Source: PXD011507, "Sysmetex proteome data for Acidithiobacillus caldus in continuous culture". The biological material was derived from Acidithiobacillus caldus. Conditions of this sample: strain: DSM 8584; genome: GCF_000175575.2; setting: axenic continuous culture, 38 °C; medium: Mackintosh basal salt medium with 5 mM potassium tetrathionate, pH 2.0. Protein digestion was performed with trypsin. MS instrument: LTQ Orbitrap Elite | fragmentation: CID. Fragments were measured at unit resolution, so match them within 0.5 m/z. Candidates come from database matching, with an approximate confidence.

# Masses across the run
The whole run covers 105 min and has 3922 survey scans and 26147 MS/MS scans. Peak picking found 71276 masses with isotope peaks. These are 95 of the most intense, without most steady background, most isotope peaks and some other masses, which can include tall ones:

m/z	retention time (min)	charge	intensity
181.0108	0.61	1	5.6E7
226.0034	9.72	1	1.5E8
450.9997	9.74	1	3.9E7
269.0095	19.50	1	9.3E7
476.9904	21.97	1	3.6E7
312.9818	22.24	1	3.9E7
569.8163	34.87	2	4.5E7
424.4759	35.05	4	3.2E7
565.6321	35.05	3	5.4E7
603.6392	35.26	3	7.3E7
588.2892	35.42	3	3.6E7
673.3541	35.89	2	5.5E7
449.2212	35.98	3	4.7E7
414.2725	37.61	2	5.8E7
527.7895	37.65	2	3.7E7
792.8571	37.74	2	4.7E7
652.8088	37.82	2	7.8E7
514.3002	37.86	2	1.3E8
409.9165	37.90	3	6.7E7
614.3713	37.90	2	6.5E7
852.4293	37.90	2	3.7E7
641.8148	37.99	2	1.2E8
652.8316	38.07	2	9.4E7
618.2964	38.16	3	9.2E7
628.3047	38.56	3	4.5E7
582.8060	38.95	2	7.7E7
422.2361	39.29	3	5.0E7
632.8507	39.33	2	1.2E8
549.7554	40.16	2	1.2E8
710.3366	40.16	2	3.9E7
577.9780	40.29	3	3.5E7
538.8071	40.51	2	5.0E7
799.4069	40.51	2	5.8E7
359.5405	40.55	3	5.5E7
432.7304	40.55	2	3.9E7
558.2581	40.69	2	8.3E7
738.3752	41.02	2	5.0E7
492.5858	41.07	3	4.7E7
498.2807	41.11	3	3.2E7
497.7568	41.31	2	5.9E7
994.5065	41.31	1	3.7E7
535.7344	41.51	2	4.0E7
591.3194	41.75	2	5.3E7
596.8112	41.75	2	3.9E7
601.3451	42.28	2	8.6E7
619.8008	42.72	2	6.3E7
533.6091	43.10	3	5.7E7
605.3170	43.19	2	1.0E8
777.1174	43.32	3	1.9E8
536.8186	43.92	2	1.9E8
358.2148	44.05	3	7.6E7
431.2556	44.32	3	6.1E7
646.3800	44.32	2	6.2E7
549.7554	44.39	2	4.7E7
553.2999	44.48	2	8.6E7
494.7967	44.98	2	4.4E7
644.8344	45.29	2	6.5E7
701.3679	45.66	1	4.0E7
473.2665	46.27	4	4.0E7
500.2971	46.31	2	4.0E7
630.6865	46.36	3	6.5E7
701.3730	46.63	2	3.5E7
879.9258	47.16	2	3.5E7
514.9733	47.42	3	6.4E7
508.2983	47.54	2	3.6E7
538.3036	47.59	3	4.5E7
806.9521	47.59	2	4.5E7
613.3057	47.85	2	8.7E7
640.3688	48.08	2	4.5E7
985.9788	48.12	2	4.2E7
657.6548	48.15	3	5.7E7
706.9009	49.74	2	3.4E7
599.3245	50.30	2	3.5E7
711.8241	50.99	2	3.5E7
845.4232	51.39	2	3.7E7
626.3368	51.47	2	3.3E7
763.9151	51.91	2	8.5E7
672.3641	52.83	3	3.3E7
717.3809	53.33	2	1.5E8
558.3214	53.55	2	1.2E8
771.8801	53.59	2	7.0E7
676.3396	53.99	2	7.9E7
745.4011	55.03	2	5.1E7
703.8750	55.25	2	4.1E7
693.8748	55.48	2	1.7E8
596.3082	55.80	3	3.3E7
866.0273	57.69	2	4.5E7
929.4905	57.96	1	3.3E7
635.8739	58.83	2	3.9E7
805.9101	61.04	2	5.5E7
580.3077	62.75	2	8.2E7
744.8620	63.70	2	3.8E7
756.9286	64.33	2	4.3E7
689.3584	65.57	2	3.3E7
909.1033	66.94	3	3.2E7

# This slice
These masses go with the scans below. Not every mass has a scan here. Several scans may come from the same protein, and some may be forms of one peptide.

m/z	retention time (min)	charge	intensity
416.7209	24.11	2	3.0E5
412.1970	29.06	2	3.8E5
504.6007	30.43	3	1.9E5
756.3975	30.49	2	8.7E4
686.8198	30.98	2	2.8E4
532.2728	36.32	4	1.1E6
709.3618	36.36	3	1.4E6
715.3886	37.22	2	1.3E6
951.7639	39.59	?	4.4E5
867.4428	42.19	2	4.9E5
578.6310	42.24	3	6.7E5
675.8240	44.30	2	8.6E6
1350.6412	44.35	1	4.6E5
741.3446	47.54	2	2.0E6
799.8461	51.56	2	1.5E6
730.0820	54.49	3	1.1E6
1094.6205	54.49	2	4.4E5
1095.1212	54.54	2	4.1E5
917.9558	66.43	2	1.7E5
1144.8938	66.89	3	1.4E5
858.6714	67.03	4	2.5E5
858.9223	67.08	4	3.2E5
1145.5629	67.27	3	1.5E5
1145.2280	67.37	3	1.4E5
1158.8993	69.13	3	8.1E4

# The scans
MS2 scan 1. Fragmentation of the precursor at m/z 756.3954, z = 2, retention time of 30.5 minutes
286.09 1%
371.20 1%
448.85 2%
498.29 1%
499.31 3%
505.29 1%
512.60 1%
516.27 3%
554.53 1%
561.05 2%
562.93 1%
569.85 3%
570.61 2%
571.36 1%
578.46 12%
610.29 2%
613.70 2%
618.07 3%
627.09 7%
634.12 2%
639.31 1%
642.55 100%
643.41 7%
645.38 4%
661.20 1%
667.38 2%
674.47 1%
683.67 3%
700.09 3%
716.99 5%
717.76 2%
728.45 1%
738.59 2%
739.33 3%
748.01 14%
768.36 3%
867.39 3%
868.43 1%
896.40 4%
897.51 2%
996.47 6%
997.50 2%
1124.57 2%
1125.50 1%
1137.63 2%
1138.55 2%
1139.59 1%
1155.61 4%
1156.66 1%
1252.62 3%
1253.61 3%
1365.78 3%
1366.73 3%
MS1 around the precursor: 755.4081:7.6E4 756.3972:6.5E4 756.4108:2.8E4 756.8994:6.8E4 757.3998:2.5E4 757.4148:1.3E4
Call: LDGAPGRAEEQQLK, probability 0.99
Protein: DUF4398 domain-containing protein (BAE30_00625, A0A1E7Z3M4)
Peak assignments: 499.31 y4-17; 516.27 y4; 578.46 y10(2+); 642.55 y12(2+); 645.38 y5; 667.38 b7; 700.09 y13(2+); 738.59 b8; 867.39 b9; 868.43 b9+i; 996.47 b10; 997.50 b10+i; 1124.57 b11; 1125.50 b11+i; 1138.55 y10-17; 1139.59 y10-17+i; 1155.61 y10; 1156.66 y10+i; 1252.62 b12; 1365.78 b13; 1366.73 b13+i

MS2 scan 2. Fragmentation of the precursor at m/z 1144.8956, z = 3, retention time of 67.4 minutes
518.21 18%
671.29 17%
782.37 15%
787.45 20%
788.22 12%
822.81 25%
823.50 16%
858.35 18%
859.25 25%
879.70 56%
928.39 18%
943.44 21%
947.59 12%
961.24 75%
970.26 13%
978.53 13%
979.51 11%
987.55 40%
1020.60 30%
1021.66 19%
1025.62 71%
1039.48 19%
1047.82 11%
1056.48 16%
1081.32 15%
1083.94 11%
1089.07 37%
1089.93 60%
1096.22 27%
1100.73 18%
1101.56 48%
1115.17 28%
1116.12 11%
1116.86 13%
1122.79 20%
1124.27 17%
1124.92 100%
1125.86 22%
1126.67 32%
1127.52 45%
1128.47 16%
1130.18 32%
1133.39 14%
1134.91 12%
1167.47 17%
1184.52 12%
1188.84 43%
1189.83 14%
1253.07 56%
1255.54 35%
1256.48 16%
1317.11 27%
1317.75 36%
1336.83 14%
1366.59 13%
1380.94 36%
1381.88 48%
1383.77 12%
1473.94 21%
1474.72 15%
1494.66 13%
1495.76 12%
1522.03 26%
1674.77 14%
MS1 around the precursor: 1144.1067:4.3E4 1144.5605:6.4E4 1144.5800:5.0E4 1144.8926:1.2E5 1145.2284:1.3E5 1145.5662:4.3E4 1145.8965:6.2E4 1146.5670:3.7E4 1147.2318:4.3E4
Call: GGFQPLHLHPVNFEALYQQAQQEQGQHTTQ as its M+1 isotope, probability 0.80
Protein: Protein-export chaperone SecB (BAE27_08420, A0A1E7YT00), if the peptide is right
Peak assignments: 671.29 y6; 782.37 y7-17; 787.45 b14(2+); 822.81 b15(2+); 879.70 b16(2+); 928.39 y8; 961.24 b17(2+); 987.55 b9; 1039.48 y9-17; 1056.48 y9; 1089.07 b19(2+); 1124.92 y19(2+) or b20(2+); 1167.47 y10-17; 1184.52 y10; 1188.84 b21(2+); 1253.07 b22(2+); 1255.54 y11; 1256.48 y11+i; 1317.11 b23(2+); 1366.59 y12-17; 1380.94 b24(2+); 1383.77 y12; 1473.94 b26(2+); 1494.66 y13-17; 1495.76 y13-17+i; 1522.03 y26(2+); 1674.77 y14

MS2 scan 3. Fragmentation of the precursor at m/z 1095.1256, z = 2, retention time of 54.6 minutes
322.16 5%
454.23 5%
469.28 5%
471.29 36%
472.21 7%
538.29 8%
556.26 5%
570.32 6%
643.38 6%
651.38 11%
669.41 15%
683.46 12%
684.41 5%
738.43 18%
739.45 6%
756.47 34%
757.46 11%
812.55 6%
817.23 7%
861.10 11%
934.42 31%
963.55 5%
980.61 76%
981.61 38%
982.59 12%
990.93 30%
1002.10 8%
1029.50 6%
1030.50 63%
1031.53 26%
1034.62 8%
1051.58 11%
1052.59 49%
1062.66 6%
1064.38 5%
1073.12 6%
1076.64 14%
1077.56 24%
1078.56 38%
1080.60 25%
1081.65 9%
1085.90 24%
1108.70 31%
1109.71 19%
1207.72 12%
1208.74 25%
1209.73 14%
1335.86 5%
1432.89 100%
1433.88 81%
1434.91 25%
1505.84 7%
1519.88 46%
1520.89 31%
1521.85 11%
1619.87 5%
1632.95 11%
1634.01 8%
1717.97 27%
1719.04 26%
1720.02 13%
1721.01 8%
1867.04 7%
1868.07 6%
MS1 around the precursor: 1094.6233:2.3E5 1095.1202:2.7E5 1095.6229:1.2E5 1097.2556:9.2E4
Call: AHIFSLSPQVKPAELVPAQR as its M+1 isotope, probability 0.99
Protein: DUF4398 domain-containing protein (BAE30_00625, A0A1E7Z3M4)
Peak assignments: 322.16 b3; 454.23 y4-17; 469.28 b4; 471.29 y4; 472.21 y4+i; 538.29 b5-18; 556.26 b5; 570.32 y5; 651.38 b6-18; 669.41 b6; 683.46 y6; 684.41 y6+i; 738.43 b7-18; 756.47 b7; 757.46 b7+i; 812.55 y7; 817.23 y15(2+); 934.42 y17(2+); 980.61 y9; 990.93 y18(2+); 1062.66 b10-18; 1080.60 b10; 1081.65 b10+i; 1085.90 parent-18(2+); 1108.70 y10; 1109.71 y10+i; 1207.72 y11; 1208.74 b11; 1209.73 b11+i; 1335.86 y12; 1432.89 y13; 1433.88 y13+i; 1505.84 b14; 1519.88 y14; 1520.89 y14+i; 1632.95 y15; 1634.01 y15+i; 1717.97 b16; 1719.04 b16+i; 1720.02 y16; 1721.01 y16+i; 1867.04 y17

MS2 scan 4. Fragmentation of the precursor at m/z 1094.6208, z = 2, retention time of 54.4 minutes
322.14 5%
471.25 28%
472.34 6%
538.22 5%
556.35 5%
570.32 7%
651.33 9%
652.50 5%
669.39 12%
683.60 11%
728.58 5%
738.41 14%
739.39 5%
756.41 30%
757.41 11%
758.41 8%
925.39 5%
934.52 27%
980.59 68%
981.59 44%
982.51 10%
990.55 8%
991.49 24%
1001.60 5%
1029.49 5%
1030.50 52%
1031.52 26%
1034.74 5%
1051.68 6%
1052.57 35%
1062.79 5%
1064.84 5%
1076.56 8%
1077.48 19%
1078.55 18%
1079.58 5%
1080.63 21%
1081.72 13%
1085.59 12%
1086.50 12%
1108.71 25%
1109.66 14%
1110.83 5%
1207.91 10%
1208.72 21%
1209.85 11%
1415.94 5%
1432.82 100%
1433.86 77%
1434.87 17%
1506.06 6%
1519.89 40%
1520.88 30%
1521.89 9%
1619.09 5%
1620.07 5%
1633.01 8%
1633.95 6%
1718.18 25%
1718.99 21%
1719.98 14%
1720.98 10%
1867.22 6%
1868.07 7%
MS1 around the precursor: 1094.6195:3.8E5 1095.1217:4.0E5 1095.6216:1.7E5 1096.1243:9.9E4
Call: AHIFSLSPQVKPAELVPAQR, probability 0.99
Protein: DUF4398 domain-containing protein (BAE30_00625, A0A1E7Z3M4)
Peak assignments: 322.14 b3; 471.25 y4; 472.34 y4+i; 538.22 b5-18; 556.35 b5; 570.32 y5; 651.33 b6-18; 652.50 b6-18+i; 669.39 b6; 683.60 y6; 728.58 a7; 738.41 b7-18; 756.41 b7; 757.41 b7+i; 934.52 y17(2+) or b18-18(2+); 980.59 y9; 990.55 y18(2+); 1052.57 a10; 1080.63 b10; 1081.72 b10+i; 1085.59 parent-18(2+); 1108.71 y10; 1109.66 y10+i; 1207.91 y11; 1208.72 b11; 1209.85 b11+i; 1415.94 y13-17; 1432.82 y13; 1433.86 y13+i; 1519.89 y14; 1520.88 y14+i; 1619.09 b15; 1620.07 b15+i; 1633.01 y15; 1633.95 y15+i; 1719.98 y16; 1720.98 y16+i; 1867.22 y17

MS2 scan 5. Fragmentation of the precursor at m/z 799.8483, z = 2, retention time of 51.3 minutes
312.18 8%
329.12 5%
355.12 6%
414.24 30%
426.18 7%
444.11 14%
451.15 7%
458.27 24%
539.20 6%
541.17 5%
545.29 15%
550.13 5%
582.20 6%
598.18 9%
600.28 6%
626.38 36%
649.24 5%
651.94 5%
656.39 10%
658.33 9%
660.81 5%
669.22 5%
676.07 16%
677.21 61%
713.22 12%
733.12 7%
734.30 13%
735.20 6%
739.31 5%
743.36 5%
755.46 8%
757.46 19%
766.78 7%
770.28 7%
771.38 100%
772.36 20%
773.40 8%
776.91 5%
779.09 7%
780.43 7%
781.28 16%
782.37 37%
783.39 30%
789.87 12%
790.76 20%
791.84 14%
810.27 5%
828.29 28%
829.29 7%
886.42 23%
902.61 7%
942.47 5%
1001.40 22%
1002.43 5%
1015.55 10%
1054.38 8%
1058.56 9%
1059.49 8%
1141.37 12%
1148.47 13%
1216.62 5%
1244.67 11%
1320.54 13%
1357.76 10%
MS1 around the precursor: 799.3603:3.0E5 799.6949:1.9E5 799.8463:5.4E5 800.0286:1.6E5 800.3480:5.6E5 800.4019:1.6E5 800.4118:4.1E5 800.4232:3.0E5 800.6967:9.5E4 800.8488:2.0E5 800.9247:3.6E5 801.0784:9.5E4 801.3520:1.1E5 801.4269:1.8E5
Call: MFGDFDDPESPVSR, probability 0.99
Protein: Ferredoxin (BAE27_00960, A0A1E7YR69)
Peak assignments: 451.15 b4; 458.27 y4; 545.29 y5; 598.18 b5; 656.39 y6-18; 660.81 y12(2+); 713.22 b6; 734.30 y13(2+); 771.38 y7; 772.36 y7+i; 790.76 parent-18(2+); 810.27 b7-18; 828.29 b7; 829.29 b7+i; 886.42 y8; 1001.40 y9; 1002.43 y9+i; 1054.38 b9; 1141.37 b10; 1148.47 y10; 1320.54 y12

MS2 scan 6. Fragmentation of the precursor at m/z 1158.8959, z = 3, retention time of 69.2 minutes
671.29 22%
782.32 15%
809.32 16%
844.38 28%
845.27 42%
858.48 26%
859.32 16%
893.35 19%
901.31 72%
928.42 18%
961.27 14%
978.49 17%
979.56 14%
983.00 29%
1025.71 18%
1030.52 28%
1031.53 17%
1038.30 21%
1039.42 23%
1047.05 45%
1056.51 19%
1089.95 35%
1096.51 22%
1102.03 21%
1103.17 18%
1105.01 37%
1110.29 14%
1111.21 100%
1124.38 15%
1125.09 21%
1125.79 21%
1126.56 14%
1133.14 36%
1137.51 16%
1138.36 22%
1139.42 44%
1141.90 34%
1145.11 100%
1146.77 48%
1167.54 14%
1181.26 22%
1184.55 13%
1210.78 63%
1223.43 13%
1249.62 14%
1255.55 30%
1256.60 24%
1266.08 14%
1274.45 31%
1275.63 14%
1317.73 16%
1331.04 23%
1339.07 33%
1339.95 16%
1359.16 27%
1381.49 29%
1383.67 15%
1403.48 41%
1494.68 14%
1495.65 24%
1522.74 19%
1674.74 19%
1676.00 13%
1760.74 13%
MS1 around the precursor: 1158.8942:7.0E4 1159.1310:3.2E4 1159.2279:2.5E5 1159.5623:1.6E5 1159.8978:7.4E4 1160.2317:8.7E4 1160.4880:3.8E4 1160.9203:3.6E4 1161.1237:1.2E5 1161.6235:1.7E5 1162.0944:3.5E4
Call: none found

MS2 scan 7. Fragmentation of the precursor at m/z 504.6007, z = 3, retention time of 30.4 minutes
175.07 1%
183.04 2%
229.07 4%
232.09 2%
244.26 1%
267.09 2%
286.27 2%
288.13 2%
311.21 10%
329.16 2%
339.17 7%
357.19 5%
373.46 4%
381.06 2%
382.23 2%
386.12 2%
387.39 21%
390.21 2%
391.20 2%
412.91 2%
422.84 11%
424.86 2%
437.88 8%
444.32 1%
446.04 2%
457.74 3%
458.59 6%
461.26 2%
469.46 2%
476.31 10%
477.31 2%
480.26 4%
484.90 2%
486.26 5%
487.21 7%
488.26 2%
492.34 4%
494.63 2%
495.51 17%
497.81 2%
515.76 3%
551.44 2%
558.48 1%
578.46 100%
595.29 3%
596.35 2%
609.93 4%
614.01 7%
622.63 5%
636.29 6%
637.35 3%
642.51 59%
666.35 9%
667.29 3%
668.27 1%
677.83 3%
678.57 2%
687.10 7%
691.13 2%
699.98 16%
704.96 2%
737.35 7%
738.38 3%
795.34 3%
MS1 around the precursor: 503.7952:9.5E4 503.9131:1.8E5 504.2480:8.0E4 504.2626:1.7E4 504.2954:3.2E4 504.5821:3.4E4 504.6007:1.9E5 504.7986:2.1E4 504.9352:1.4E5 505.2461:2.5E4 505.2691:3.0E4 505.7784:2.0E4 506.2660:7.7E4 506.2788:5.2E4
Same neutral mass as scan 1, in a different charge state and at about the same time. Recurring here: scan 1's y10(2+), y12(2+) and y13(2+).
Call: LDGAPGRAEEQQLK, probability 0.90
Protein: DUF4398 domain-containing protein (BAE30_00625, A0A1E7Z3M4)
Peak assignments: 229.07 b2; 286.27 b3; 339.17 b4-18; 357.19 b4; 422.84 y12-18(3+) or y7(2+); 578.46 y10(2+); 614.01 y11(2+); 642.51 y12(2+); 699.98 y13(2+)

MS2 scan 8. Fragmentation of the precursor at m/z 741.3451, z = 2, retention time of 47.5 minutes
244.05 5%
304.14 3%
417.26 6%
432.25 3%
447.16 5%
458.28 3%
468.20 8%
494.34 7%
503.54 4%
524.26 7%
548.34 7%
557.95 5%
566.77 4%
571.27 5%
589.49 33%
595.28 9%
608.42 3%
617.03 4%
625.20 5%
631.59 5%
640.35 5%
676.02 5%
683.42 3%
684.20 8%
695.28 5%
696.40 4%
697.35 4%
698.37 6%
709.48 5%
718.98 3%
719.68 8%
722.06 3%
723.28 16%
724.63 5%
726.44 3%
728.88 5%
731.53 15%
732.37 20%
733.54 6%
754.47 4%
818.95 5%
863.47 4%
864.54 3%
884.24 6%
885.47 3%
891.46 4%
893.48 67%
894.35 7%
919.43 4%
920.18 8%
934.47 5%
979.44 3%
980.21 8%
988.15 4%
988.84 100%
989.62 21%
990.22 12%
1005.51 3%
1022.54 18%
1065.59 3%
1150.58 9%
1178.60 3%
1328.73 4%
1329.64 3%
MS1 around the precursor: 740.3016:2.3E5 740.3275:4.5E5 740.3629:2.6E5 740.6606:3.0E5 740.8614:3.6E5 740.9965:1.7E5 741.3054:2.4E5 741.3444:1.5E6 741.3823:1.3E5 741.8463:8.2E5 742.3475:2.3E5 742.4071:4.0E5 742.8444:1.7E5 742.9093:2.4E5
Call: MAEQEPTFMIER, probability 0.99
Protein: Protein-export chaperone SecB (BAE27_08420, A0A1E7YT00)
Peak assignments: 417.26 y3; 432.25 a4; 548.34 y4; 571.27 b5-18; 589.49 b5; 640.35 y10(2+); 695.28 y5; 732.37 parent-18(2+); 893.48 y7; 894.35 y7+i; 934.47 b8; 1005.51 y8-17; 1022.54 y8; 1065.59 b9; 1150.58 y9; 1178.60 b10

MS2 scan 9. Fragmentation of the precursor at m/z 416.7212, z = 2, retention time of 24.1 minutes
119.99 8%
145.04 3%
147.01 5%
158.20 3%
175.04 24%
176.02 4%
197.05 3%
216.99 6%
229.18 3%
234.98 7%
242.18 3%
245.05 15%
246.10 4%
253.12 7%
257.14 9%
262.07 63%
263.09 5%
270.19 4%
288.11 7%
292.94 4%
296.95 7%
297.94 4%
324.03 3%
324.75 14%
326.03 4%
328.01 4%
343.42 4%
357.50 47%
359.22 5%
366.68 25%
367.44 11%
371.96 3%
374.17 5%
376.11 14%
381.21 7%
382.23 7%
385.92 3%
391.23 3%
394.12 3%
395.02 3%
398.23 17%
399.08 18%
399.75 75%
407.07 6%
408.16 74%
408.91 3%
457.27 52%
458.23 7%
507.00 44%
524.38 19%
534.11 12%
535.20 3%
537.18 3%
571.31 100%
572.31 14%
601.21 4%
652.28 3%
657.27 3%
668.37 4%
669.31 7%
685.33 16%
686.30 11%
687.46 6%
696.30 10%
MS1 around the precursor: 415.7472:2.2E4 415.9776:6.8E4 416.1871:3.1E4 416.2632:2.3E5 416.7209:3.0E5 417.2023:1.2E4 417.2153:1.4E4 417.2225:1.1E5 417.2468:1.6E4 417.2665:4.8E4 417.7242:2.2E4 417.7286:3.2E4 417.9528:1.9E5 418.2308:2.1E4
Call: FNNPNVK, probability 0.65
Protein: Iron-binding protein IscA (BAE27_13590, A0A1E7YJN6), if the peptide is right
Peak assignments: 147.01 y1; 245.05 b2-17; 262.07 b2; 376.11 b3; 408.16 parent-18(2+); 457.27 y4; 458.23 y4+i; 571.31 y5; 572.31 y5+i; 669.31 b6-17; 685.33 y6

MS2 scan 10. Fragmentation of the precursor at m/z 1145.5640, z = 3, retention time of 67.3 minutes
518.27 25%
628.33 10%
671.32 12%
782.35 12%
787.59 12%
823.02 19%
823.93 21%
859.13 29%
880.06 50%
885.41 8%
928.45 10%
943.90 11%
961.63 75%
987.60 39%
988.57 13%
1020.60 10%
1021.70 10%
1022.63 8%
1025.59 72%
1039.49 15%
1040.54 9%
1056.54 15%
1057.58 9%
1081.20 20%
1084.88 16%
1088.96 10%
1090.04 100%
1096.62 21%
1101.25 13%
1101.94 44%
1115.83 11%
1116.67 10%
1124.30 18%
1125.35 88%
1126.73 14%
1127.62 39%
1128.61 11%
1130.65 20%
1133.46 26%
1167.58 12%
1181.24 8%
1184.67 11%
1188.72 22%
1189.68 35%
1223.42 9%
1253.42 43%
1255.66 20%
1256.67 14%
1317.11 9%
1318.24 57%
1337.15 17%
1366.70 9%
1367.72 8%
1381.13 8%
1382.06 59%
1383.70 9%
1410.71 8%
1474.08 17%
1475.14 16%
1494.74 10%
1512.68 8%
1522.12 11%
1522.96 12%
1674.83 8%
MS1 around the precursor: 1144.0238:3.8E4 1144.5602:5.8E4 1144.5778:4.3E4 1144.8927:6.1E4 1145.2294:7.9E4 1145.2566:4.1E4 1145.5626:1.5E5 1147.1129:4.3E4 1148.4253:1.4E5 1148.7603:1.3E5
Call: GGFQPLHLHPVNFEALYQQAQQEQGQHTTQ as its M+3 isotope, probability 0.55; or GGFQPLHLHPVN(deam)FEALYQQAQQEQGQHTTQ as its M+2 isotope, probability 0.35
Protein: Protein-export chaperone SecB (BAE27_08420, A0A1E7YT00)
Peak assignments (top candidate): 628.33 y11(2+); 671.32 y6; 782.35 y7-17; 787.59 b14(2+); 823.02 b15(2+); 928.45 y8; 987.60 b9; 988.57 b9+i; 1039.49 y9-17; 1040.54 y9-17+i; 1056.54 y9; 1057.58 y9+i; 1088.96 b19(2+); 1125.35 y19(2+); 1167.58 y10-17; 1184.67 y10; 1188.72 b21(2+); 1223.42 y21(2+); 1255.66 y11; 1256.67 y11+i; 1317.11 b23(2+); 1381.13 b24(2+); 1383.70 y12; 1474.08 b26(2+); 1494.74 y13-17; 1522.12 y26(2+); 1674.83 y14

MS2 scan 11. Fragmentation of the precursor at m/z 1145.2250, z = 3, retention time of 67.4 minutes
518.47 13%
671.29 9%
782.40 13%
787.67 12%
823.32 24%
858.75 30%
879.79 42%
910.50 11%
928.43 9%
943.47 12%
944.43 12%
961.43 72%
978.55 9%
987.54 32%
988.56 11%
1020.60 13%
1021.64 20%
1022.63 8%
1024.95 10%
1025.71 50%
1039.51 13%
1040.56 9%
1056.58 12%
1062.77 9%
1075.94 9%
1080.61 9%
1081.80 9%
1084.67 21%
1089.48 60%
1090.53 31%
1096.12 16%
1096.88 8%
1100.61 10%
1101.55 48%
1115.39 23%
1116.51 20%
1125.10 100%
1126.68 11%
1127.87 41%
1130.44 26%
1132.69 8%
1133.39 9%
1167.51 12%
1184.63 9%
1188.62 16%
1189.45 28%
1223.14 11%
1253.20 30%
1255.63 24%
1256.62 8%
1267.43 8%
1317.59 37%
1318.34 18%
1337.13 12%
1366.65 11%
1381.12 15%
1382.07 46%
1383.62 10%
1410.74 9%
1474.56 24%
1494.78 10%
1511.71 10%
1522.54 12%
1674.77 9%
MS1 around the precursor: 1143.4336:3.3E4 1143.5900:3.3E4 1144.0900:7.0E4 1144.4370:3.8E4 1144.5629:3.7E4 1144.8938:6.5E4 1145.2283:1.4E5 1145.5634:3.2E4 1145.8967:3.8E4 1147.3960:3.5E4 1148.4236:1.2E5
Call: GGFQPLHLHPVN(deam)FEALYQQAQQEQGQHTTQ as its M+1 isotope, probability 0.65; or GGFQ(deam)PLHLHPVNFEALYQQAQQEQGQHTTQ as its M+1 isotope, probability 0.25
Protein: Protein-export chaperone SecB (BAE27_08420, A0A1E7YT00)
Peak assignments (top candidate): 671.29 y6; 782.40 y7-17; 823.32 b15(2+); 879.79 b16(2+); 910.50 y8-18; 928.43 y8; 961.43 b17(2+); 987.54 b9; 988.56 b9+i; 1025.71 b18(2+); 1039.51 y9-17; 1040.56 y9-17+i; 1056.58 y9; 1062.77 b28(3+); 1080.61 b19-18(2+); 1084.67 b10; 1089.48 b19(2+); 1125.10 b20(2+); 1167.51 y10-17; 1184.63 y10; 1189.45 b21(2+); 1253.20 b22(2+); 1255.63 y11; 1256.62 y11+i; 1317.59 b23(2+); 1366.65 y12-17; 1382.07 b24(2+); 1383.62 y12; 1474.56 b26(2+); 1494.78 y13-17; 1511.71 y13; 1522.54 y26(2+); 1674.77 y14

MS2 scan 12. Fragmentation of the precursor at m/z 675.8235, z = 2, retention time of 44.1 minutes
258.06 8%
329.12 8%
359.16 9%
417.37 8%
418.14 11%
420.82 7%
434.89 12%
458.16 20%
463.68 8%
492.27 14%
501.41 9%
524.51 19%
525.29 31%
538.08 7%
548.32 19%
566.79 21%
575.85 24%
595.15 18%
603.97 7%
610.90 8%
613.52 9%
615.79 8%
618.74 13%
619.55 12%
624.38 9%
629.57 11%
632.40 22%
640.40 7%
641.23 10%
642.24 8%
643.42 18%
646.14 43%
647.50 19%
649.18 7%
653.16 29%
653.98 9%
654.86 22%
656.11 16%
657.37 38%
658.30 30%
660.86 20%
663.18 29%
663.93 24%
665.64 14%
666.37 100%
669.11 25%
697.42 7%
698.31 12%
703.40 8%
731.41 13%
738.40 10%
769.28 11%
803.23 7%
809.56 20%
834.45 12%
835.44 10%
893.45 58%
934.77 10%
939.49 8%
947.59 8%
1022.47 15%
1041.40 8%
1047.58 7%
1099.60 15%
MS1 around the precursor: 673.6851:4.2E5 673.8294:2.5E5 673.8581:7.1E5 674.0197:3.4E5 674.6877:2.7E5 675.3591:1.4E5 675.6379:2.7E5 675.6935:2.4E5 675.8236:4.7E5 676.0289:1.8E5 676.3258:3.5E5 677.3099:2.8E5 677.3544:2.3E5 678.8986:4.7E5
Relative to scan 8, the neutral mass is about 131.04 Da lighter. Shared peaks include scan 8's y3, y4, y7, y8 and y10(2+). Moved by the same mass: scan 8's b5 to 458.16 (b4 here), b8 to 803.23 (b7 here), b10 to 1047.58 (b9 here).
Call: AEQEPTFMIER, probability 0.99
Protein: Protein-export chaperone SecB (BAE27_08420, A0A1E7YT00)
Peak assignments: 329.12 b3; 417.37 y3; 458.16 b4; 538.08 b5-17; 548.32 y4; 575.85 y9(2+); 640.40 y10(2+); 666.37 parent-18(2+); 803.23 b7; 893.45 y7; 1022.47 y8; 1047.58 b9

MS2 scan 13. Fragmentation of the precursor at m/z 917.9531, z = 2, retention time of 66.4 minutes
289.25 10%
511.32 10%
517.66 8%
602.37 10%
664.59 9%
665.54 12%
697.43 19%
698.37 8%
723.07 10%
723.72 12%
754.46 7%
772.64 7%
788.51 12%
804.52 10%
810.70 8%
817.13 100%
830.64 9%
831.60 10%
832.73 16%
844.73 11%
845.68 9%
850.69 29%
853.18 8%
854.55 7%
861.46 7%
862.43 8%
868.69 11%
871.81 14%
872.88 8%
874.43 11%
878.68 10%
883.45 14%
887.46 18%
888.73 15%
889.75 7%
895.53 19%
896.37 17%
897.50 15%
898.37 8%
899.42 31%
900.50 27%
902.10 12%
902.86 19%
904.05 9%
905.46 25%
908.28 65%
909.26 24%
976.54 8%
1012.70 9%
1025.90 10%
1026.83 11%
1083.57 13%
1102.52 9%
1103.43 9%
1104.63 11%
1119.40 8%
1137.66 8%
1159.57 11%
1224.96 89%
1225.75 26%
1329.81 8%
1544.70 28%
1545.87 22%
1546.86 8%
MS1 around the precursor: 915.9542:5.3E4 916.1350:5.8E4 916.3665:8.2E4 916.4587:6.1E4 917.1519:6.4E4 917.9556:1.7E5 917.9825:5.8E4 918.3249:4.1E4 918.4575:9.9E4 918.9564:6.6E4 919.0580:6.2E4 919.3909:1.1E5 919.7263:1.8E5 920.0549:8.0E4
Call: unknown

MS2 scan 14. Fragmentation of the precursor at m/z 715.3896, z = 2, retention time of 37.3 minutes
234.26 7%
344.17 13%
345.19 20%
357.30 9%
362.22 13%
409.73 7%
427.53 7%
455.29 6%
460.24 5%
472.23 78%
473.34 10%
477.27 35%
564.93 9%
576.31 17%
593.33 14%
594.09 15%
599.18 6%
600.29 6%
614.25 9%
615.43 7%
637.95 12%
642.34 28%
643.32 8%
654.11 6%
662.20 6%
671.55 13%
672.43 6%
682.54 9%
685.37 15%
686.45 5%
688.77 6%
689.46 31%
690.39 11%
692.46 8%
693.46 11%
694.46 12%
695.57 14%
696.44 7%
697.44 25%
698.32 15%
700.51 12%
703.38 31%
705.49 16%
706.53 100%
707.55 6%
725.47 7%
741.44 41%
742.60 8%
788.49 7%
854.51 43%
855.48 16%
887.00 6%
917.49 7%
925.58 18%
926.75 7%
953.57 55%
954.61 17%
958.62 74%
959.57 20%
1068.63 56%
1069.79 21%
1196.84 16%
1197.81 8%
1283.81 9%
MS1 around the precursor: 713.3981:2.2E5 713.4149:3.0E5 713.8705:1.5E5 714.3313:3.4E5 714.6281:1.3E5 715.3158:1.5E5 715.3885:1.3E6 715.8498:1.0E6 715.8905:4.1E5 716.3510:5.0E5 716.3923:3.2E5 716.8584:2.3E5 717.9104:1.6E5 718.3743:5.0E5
Call: RAEDGIVLVDQSK, probability 0.99
Protein: Ferredoxin (BAE27_00960, A0A1E7YR69)
Peak assignments: 234.26 y2; 344.17 y3-18; 345.19 y3-17 or y6(2+); 357.30 b3; 362.22 y3; 455.29 b4-17; 460.24 y4-17; 472.23 b4; 473.34 b4+i; 477.27 y4; 576.31 y5; 642.34 b6; 643.32 b6+i; 689.46 y6; 690.39 y6+i; 706.53 parent-18(2+); 741.44 b7; 742.60 b7+i; 788.49 y7; 854.51 b8; 855.48 b8+i; 925.58 a9; 953.57 b9; 954.61 b9+i; 958.62 y9; 959.57 y9+i; 1068.63 b10; 1069.79 b10+i; 1283.81 b12

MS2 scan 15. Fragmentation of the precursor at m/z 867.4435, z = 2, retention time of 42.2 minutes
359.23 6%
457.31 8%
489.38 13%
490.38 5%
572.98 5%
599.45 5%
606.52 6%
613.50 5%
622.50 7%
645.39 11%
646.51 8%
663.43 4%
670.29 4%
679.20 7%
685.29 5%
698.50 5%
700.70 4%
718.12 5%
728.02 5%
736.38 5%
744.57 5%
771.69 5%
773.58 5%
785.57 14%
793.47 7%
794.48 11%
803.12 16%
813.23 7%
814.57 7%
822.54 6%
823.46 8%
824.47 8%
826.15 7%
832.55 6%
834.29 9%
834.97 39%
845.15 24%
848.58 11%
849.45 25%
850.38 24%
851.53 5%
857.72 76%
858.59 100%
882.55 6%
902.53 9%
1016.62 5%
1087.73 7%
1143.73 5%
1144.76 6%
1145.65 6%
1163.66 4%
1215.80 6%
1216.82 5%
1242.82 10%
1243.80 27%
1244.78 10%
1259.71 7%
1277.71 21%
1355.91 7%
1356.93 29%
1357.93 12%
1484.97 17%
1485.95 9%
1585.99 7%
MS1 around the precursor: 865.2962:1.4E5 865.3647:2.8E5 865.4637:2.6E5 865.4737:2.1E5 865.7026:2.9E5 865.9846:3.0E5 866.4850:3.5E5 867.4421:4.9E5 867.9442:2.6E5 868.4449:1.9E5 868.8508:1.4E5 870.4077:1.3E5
Call: EGLNQGFRFNNPNVK, probability 0.99
Protein: Iron-binding protein IscA (BAE27_13590, A0A1E7YJN6)
Peak assignments: 457.31 y4; 599.45 b6; 685.29 y6; 718.12 y12(2+); 785.57 b14-18(2+); 803.12 y14(2+); 814.57 y7-18; 832.55 y7; 858.59 parent-18(2+); 902.53 b8; 1145.65 b10-18; 1163.66 b10; 1259.71 b11-18; 1277.71 b11

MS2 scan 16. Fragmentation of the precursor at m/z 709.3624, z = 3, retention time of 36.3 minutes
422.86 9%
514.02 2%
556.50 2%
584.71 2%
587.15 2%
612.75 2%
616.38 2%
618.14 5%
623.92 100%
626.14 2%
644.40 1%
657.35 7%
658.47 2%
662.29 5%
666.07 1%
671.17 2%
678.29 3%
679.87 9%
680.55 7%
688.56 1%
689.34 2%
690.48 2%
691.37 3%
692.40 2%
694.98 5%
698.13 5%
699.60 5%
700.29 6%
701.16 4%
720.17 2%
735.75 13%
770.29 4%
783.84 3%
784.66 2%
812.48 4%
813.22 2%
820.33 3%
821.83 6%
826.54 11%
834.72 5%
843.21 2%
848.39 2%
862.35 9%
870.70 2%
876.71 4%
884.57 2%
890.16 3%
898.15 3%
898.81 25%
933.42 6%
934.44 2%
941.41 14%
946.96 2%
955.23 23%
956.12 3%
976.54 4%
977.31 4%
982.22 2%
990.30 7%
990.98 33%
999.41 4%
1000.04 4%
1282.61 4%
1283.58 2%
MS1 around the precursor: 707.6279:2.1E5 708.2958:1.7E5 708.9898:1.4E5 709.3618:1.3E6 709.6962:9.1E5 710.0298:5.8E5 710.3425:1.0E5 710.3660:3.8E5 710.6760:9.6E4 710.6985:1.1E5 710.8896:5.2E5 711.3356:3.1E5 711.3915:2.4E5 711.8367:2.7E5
Call: AADARGDYLYADRQTQLAK, probability 0.99
Protein: DUF4398 domain-containing protein (BAE30_00625, A0A1E7Z3M4)
Peak assignments: 422.86 y7(2+); 623.92 y16(3+); 657.35 b7; 658.47 b7+i; 679.87 y18-18(3+); 735.75 y12(2+); 820.33 b8; 826.54 y7-18; 898.81 b16(2+); 933.42 b9; 934.44 b9+i; 941.41 y8-18; 955.23 b17(2+); 990.98 b18(2+); 1282.61 b12; 1283.58 b12+i

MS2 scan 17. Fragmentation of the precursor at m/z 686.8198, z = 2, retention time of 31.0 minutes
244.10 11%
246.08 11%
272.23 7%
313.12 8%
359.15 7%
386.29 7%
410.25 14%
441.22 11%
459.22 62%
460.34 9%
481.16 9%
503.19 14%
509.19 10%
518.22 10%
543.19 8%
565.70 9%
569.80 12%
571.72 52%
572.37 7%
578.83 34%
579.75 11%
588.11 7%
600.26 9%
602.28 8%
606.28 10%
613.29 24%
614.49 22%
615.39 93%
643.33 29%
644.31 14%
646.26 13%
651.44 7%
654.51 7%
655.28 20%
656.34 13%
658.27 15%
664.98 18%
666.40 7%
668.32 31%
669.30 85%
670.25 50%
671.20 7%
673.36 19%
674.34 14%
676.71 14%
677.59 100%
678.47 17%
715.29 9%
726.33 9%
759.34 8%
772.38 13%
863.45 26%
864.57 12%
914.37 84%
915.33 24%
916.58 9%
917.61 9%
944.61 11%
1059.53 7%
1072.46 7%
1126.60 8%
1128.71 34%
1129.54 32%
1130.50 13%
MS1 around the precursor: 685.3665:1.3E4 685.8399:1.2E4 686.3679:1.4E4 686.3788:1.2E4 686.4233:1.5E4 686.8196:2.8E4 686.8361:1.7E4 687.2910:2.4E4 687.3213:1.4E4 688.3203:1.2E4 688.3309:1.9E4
Call: HYEIGDYPHNK, probability 0.90
Protein: Ferredoxin (BAE27_00960, A0A1E7YR69)
Peak assignments: 244.10 y2-17; 543.19 b4; 572.37 a5; 600.26 b5; 658.27 y5; 677.59 parent-18(2+); 715.29 b6; 1072.46 y9

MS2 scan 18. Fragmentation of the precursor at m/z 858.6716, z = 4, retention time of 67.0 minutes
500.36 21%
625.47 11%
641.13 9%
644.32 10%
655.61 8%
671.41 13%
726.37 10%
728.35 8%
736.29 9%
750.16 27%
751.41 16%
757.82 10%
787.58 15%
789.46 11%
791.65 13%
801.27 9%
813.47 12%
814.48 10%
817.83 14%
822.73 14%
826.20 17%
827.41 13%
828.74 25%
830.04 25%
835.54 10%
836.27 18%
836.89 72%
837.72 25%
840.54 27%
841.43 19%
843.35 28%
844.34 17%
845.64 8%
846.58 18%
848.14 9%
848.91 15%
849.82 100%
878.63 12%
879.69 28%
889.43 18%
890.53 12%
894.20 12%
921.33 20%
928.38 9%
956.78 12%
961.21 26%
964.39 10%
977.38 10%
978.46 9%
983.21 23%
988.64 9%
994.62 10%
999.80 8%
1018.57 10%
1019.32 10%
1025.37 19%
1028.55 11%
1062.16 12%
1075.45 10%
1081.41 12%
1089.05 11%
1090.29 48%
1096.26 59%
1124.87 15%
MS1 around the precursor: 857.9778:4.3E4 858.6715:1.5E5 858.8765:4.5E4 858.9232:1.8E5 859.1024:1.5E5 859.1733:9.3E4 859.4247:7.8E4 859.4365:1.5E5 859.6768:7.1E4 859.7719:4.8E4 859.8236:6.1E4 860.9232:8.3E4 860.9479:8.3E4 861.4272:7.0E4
Call: GGFQPLHLHPVNFEALYQQAQQEQGQHTTQ, probability 0.85
Protein: Protein-export chaperone SecB (BAE27_08420, A0A1E7YT00)
Peak assignments: 671.41 y6; 787.58 b14(2+); 879.69 b16(2+); 928.38 y8; 961.21 b17(2+); 994.62 y17(2+); 1089.05 b19(2+); 1096.26 b29(3+); 1124.87 b20(2+) or y19(2+)

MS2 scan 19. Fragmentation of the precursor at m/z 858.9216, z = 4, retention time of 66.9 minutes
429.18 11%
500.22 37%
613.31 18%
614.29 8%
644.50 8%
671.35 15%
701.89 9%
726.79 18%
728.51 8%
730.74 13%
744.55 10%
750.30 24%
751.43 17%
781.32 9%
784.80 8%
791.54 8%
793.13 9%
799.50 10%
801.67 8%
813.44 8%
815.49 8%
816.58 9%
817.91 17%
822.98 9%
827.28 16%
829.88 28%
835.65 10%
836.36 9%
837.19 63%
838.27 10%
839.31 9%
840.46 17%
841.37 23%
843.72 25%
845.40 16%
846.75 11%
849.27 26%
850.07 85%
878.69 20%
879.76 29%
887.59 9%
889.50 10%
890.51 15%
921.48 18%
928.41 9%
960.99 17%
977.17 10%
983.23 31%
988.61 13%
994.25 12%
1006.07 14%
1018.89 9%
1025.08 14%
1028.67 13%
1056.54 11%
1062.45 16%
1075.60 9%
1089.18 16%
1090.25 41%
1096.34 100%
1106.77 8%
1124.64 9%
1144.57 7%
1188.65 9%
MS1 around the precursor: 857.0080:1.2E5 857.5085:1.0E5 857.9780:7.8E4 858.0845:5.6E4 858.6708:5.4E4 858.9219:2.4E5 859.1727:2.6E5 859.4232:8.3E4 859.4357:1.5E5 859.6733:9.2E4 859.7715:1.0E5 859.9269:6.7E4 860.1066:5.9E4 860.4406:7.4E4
Call: GGFQPLHLHPVNFEALYQQAQQEQGQHTTQ as its M+1 isotope, probability 0.80
Protein: Protein-export chaperone SecB (BAE27_08420, A0A1E7YT00), if the peptide is right
Peak assignments: 671.35 y6; 781.32 y7-18; 799.50 y7; 822.98 b15(2+); 879.76 b16(2+); 928.41 y8; 960.99 b17(2+); 1025.08 b18(2+); 1056.54 y9; 1089.18 b19(2+); 1096.34 b29(3+); 1106.77 y28(3+); 1124.64 b20(2+); 1188.65 b21(2+)

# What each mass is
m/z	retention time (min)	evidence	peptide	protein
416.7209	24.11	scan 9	FNNPNVK (uncertain)	Iron-binding protein IscA (A0A1E7YJN6), if the peptide is right
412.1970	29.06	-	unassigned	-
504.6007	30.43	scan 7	LDGAPGRAEEQQLK	DUF4398 domain-containing protein (A0A1E7Z3M4)
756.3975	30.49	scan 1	LDGAPGRAEEQQLK	DUF4398 domain-containing protein (A0A1E7Z3M4)
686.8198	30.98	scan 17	HYEIGDYPHNK	Ferredoxin (A0A1E7YR69)
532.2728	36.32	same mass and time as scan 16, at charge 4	AADARGDYLYADRQTQLAK	DUF4398 domain-containing protein (A0A1E7Z3M4)
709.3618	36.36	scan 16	AADARGDYLYADRQTQLAK	DUF4398 domain-containing protein (A0A1E7Z3M4)
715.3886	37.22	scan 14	RAEDGIVLVDQSK	Ferredoxin (A0A1E7YR69)
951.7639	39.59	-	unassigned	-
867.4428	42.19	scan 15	EGLNQGFRFNNPNVK	Iron-binding protein IscA (A0A1E7YJN6)
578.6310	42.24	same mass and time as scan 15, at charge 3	EGLNQGFRFNNPNVK	Iron-binding protein IscA (A0A1E7YJN6)
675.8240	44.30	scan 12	AEQEPTFMIER	Protein-export chaperone SecB (A0A1E7YT00)
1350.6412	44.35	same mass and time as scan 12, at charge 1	AEQEPTFMIER	Protein-export chaperone SecB (A0A1E7YT00)
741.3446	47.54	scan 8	MAEQEPTFMIER	Protein-export chaperone SecB (A0A1E7YT00)
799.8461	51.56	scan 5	MFGDFDDPESPVSR	Ferredoxin (A0A1E7YR69)
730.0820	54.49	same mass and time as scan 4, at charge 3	AHIFSLSPQVKPAELVPAQR	DUF4398 domain-containing protein (A0A1E7Z3M4)
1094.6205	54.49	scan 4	AHIFSLSPQVKPAELVPAQR	DUF4398 domain-containing protein (A0A1E7Z3M4)
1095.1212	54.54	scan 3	AHIFSLSPQVKPAELVPAQR as its M+1 isotope	DUF4398 domain-containing protein (A0A1E7Z3M4)
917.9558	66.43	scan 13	unassigned	-
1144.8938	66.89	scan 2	GGFQPLHLHPVNFEALYQQAQQEQGQHTTQ as its M+1 isotope (uncertain)	Protein-export chaperone SecB (A0A1E7YT00), if the peptide is right
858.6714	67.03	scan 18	GGFQPLHLHPVNFEALYQQAQQEQGQHTTQ	Protein-export chaperone SecB (A0A1E7YT00)
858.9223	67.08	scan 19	GGFQPLHLHPVNFEALYQQAQQEQGQHTTQ as its M+1 isotope (uncertain)	Protein-export chaperone SecB (A0A1E7YT00), if the peptide is right
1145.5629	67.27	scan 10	GGFQPLHLHPVNFEALYQQAQQEQGQHTTQ as its M+3 isotope (uncertain)	Protein-export chaperone SecB (A0A1E7YT00)
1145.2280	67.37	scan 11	GGFQPLHLHPVN(deam)FEALYQQAQQEQGQHTTQ as its M+1 isotope (uncertain)	Protein-export chaperone SecB (A0A1E7YT00)
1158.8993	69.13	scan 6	unassigned	-

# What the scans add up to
- Scans 1, 3, 4, 7 and 16: 3 peptides of DUF4398 domain-containing protein (BAE30_00625, A0A1E7Z3M4). These scans cover residues 25-44, 51-69 and 79-92 of its 121 residues.
- Scans 5, 14 and 17: 3 peptides of Ferredoxin (BAE27_00960, A0A1E7YR69). These scans cover residues 54-64, 92-104 and 163-176 of its 230 residues.
- Scans 8, 10, 11, 12 and 18: 3 peptides of Protein-export chaperone SecB (BAE27_08420, A0A1E7YT00). These scans cover residues 1-12 and 120-149 of its 149 residues. Scans 2 and 19 may belong here too.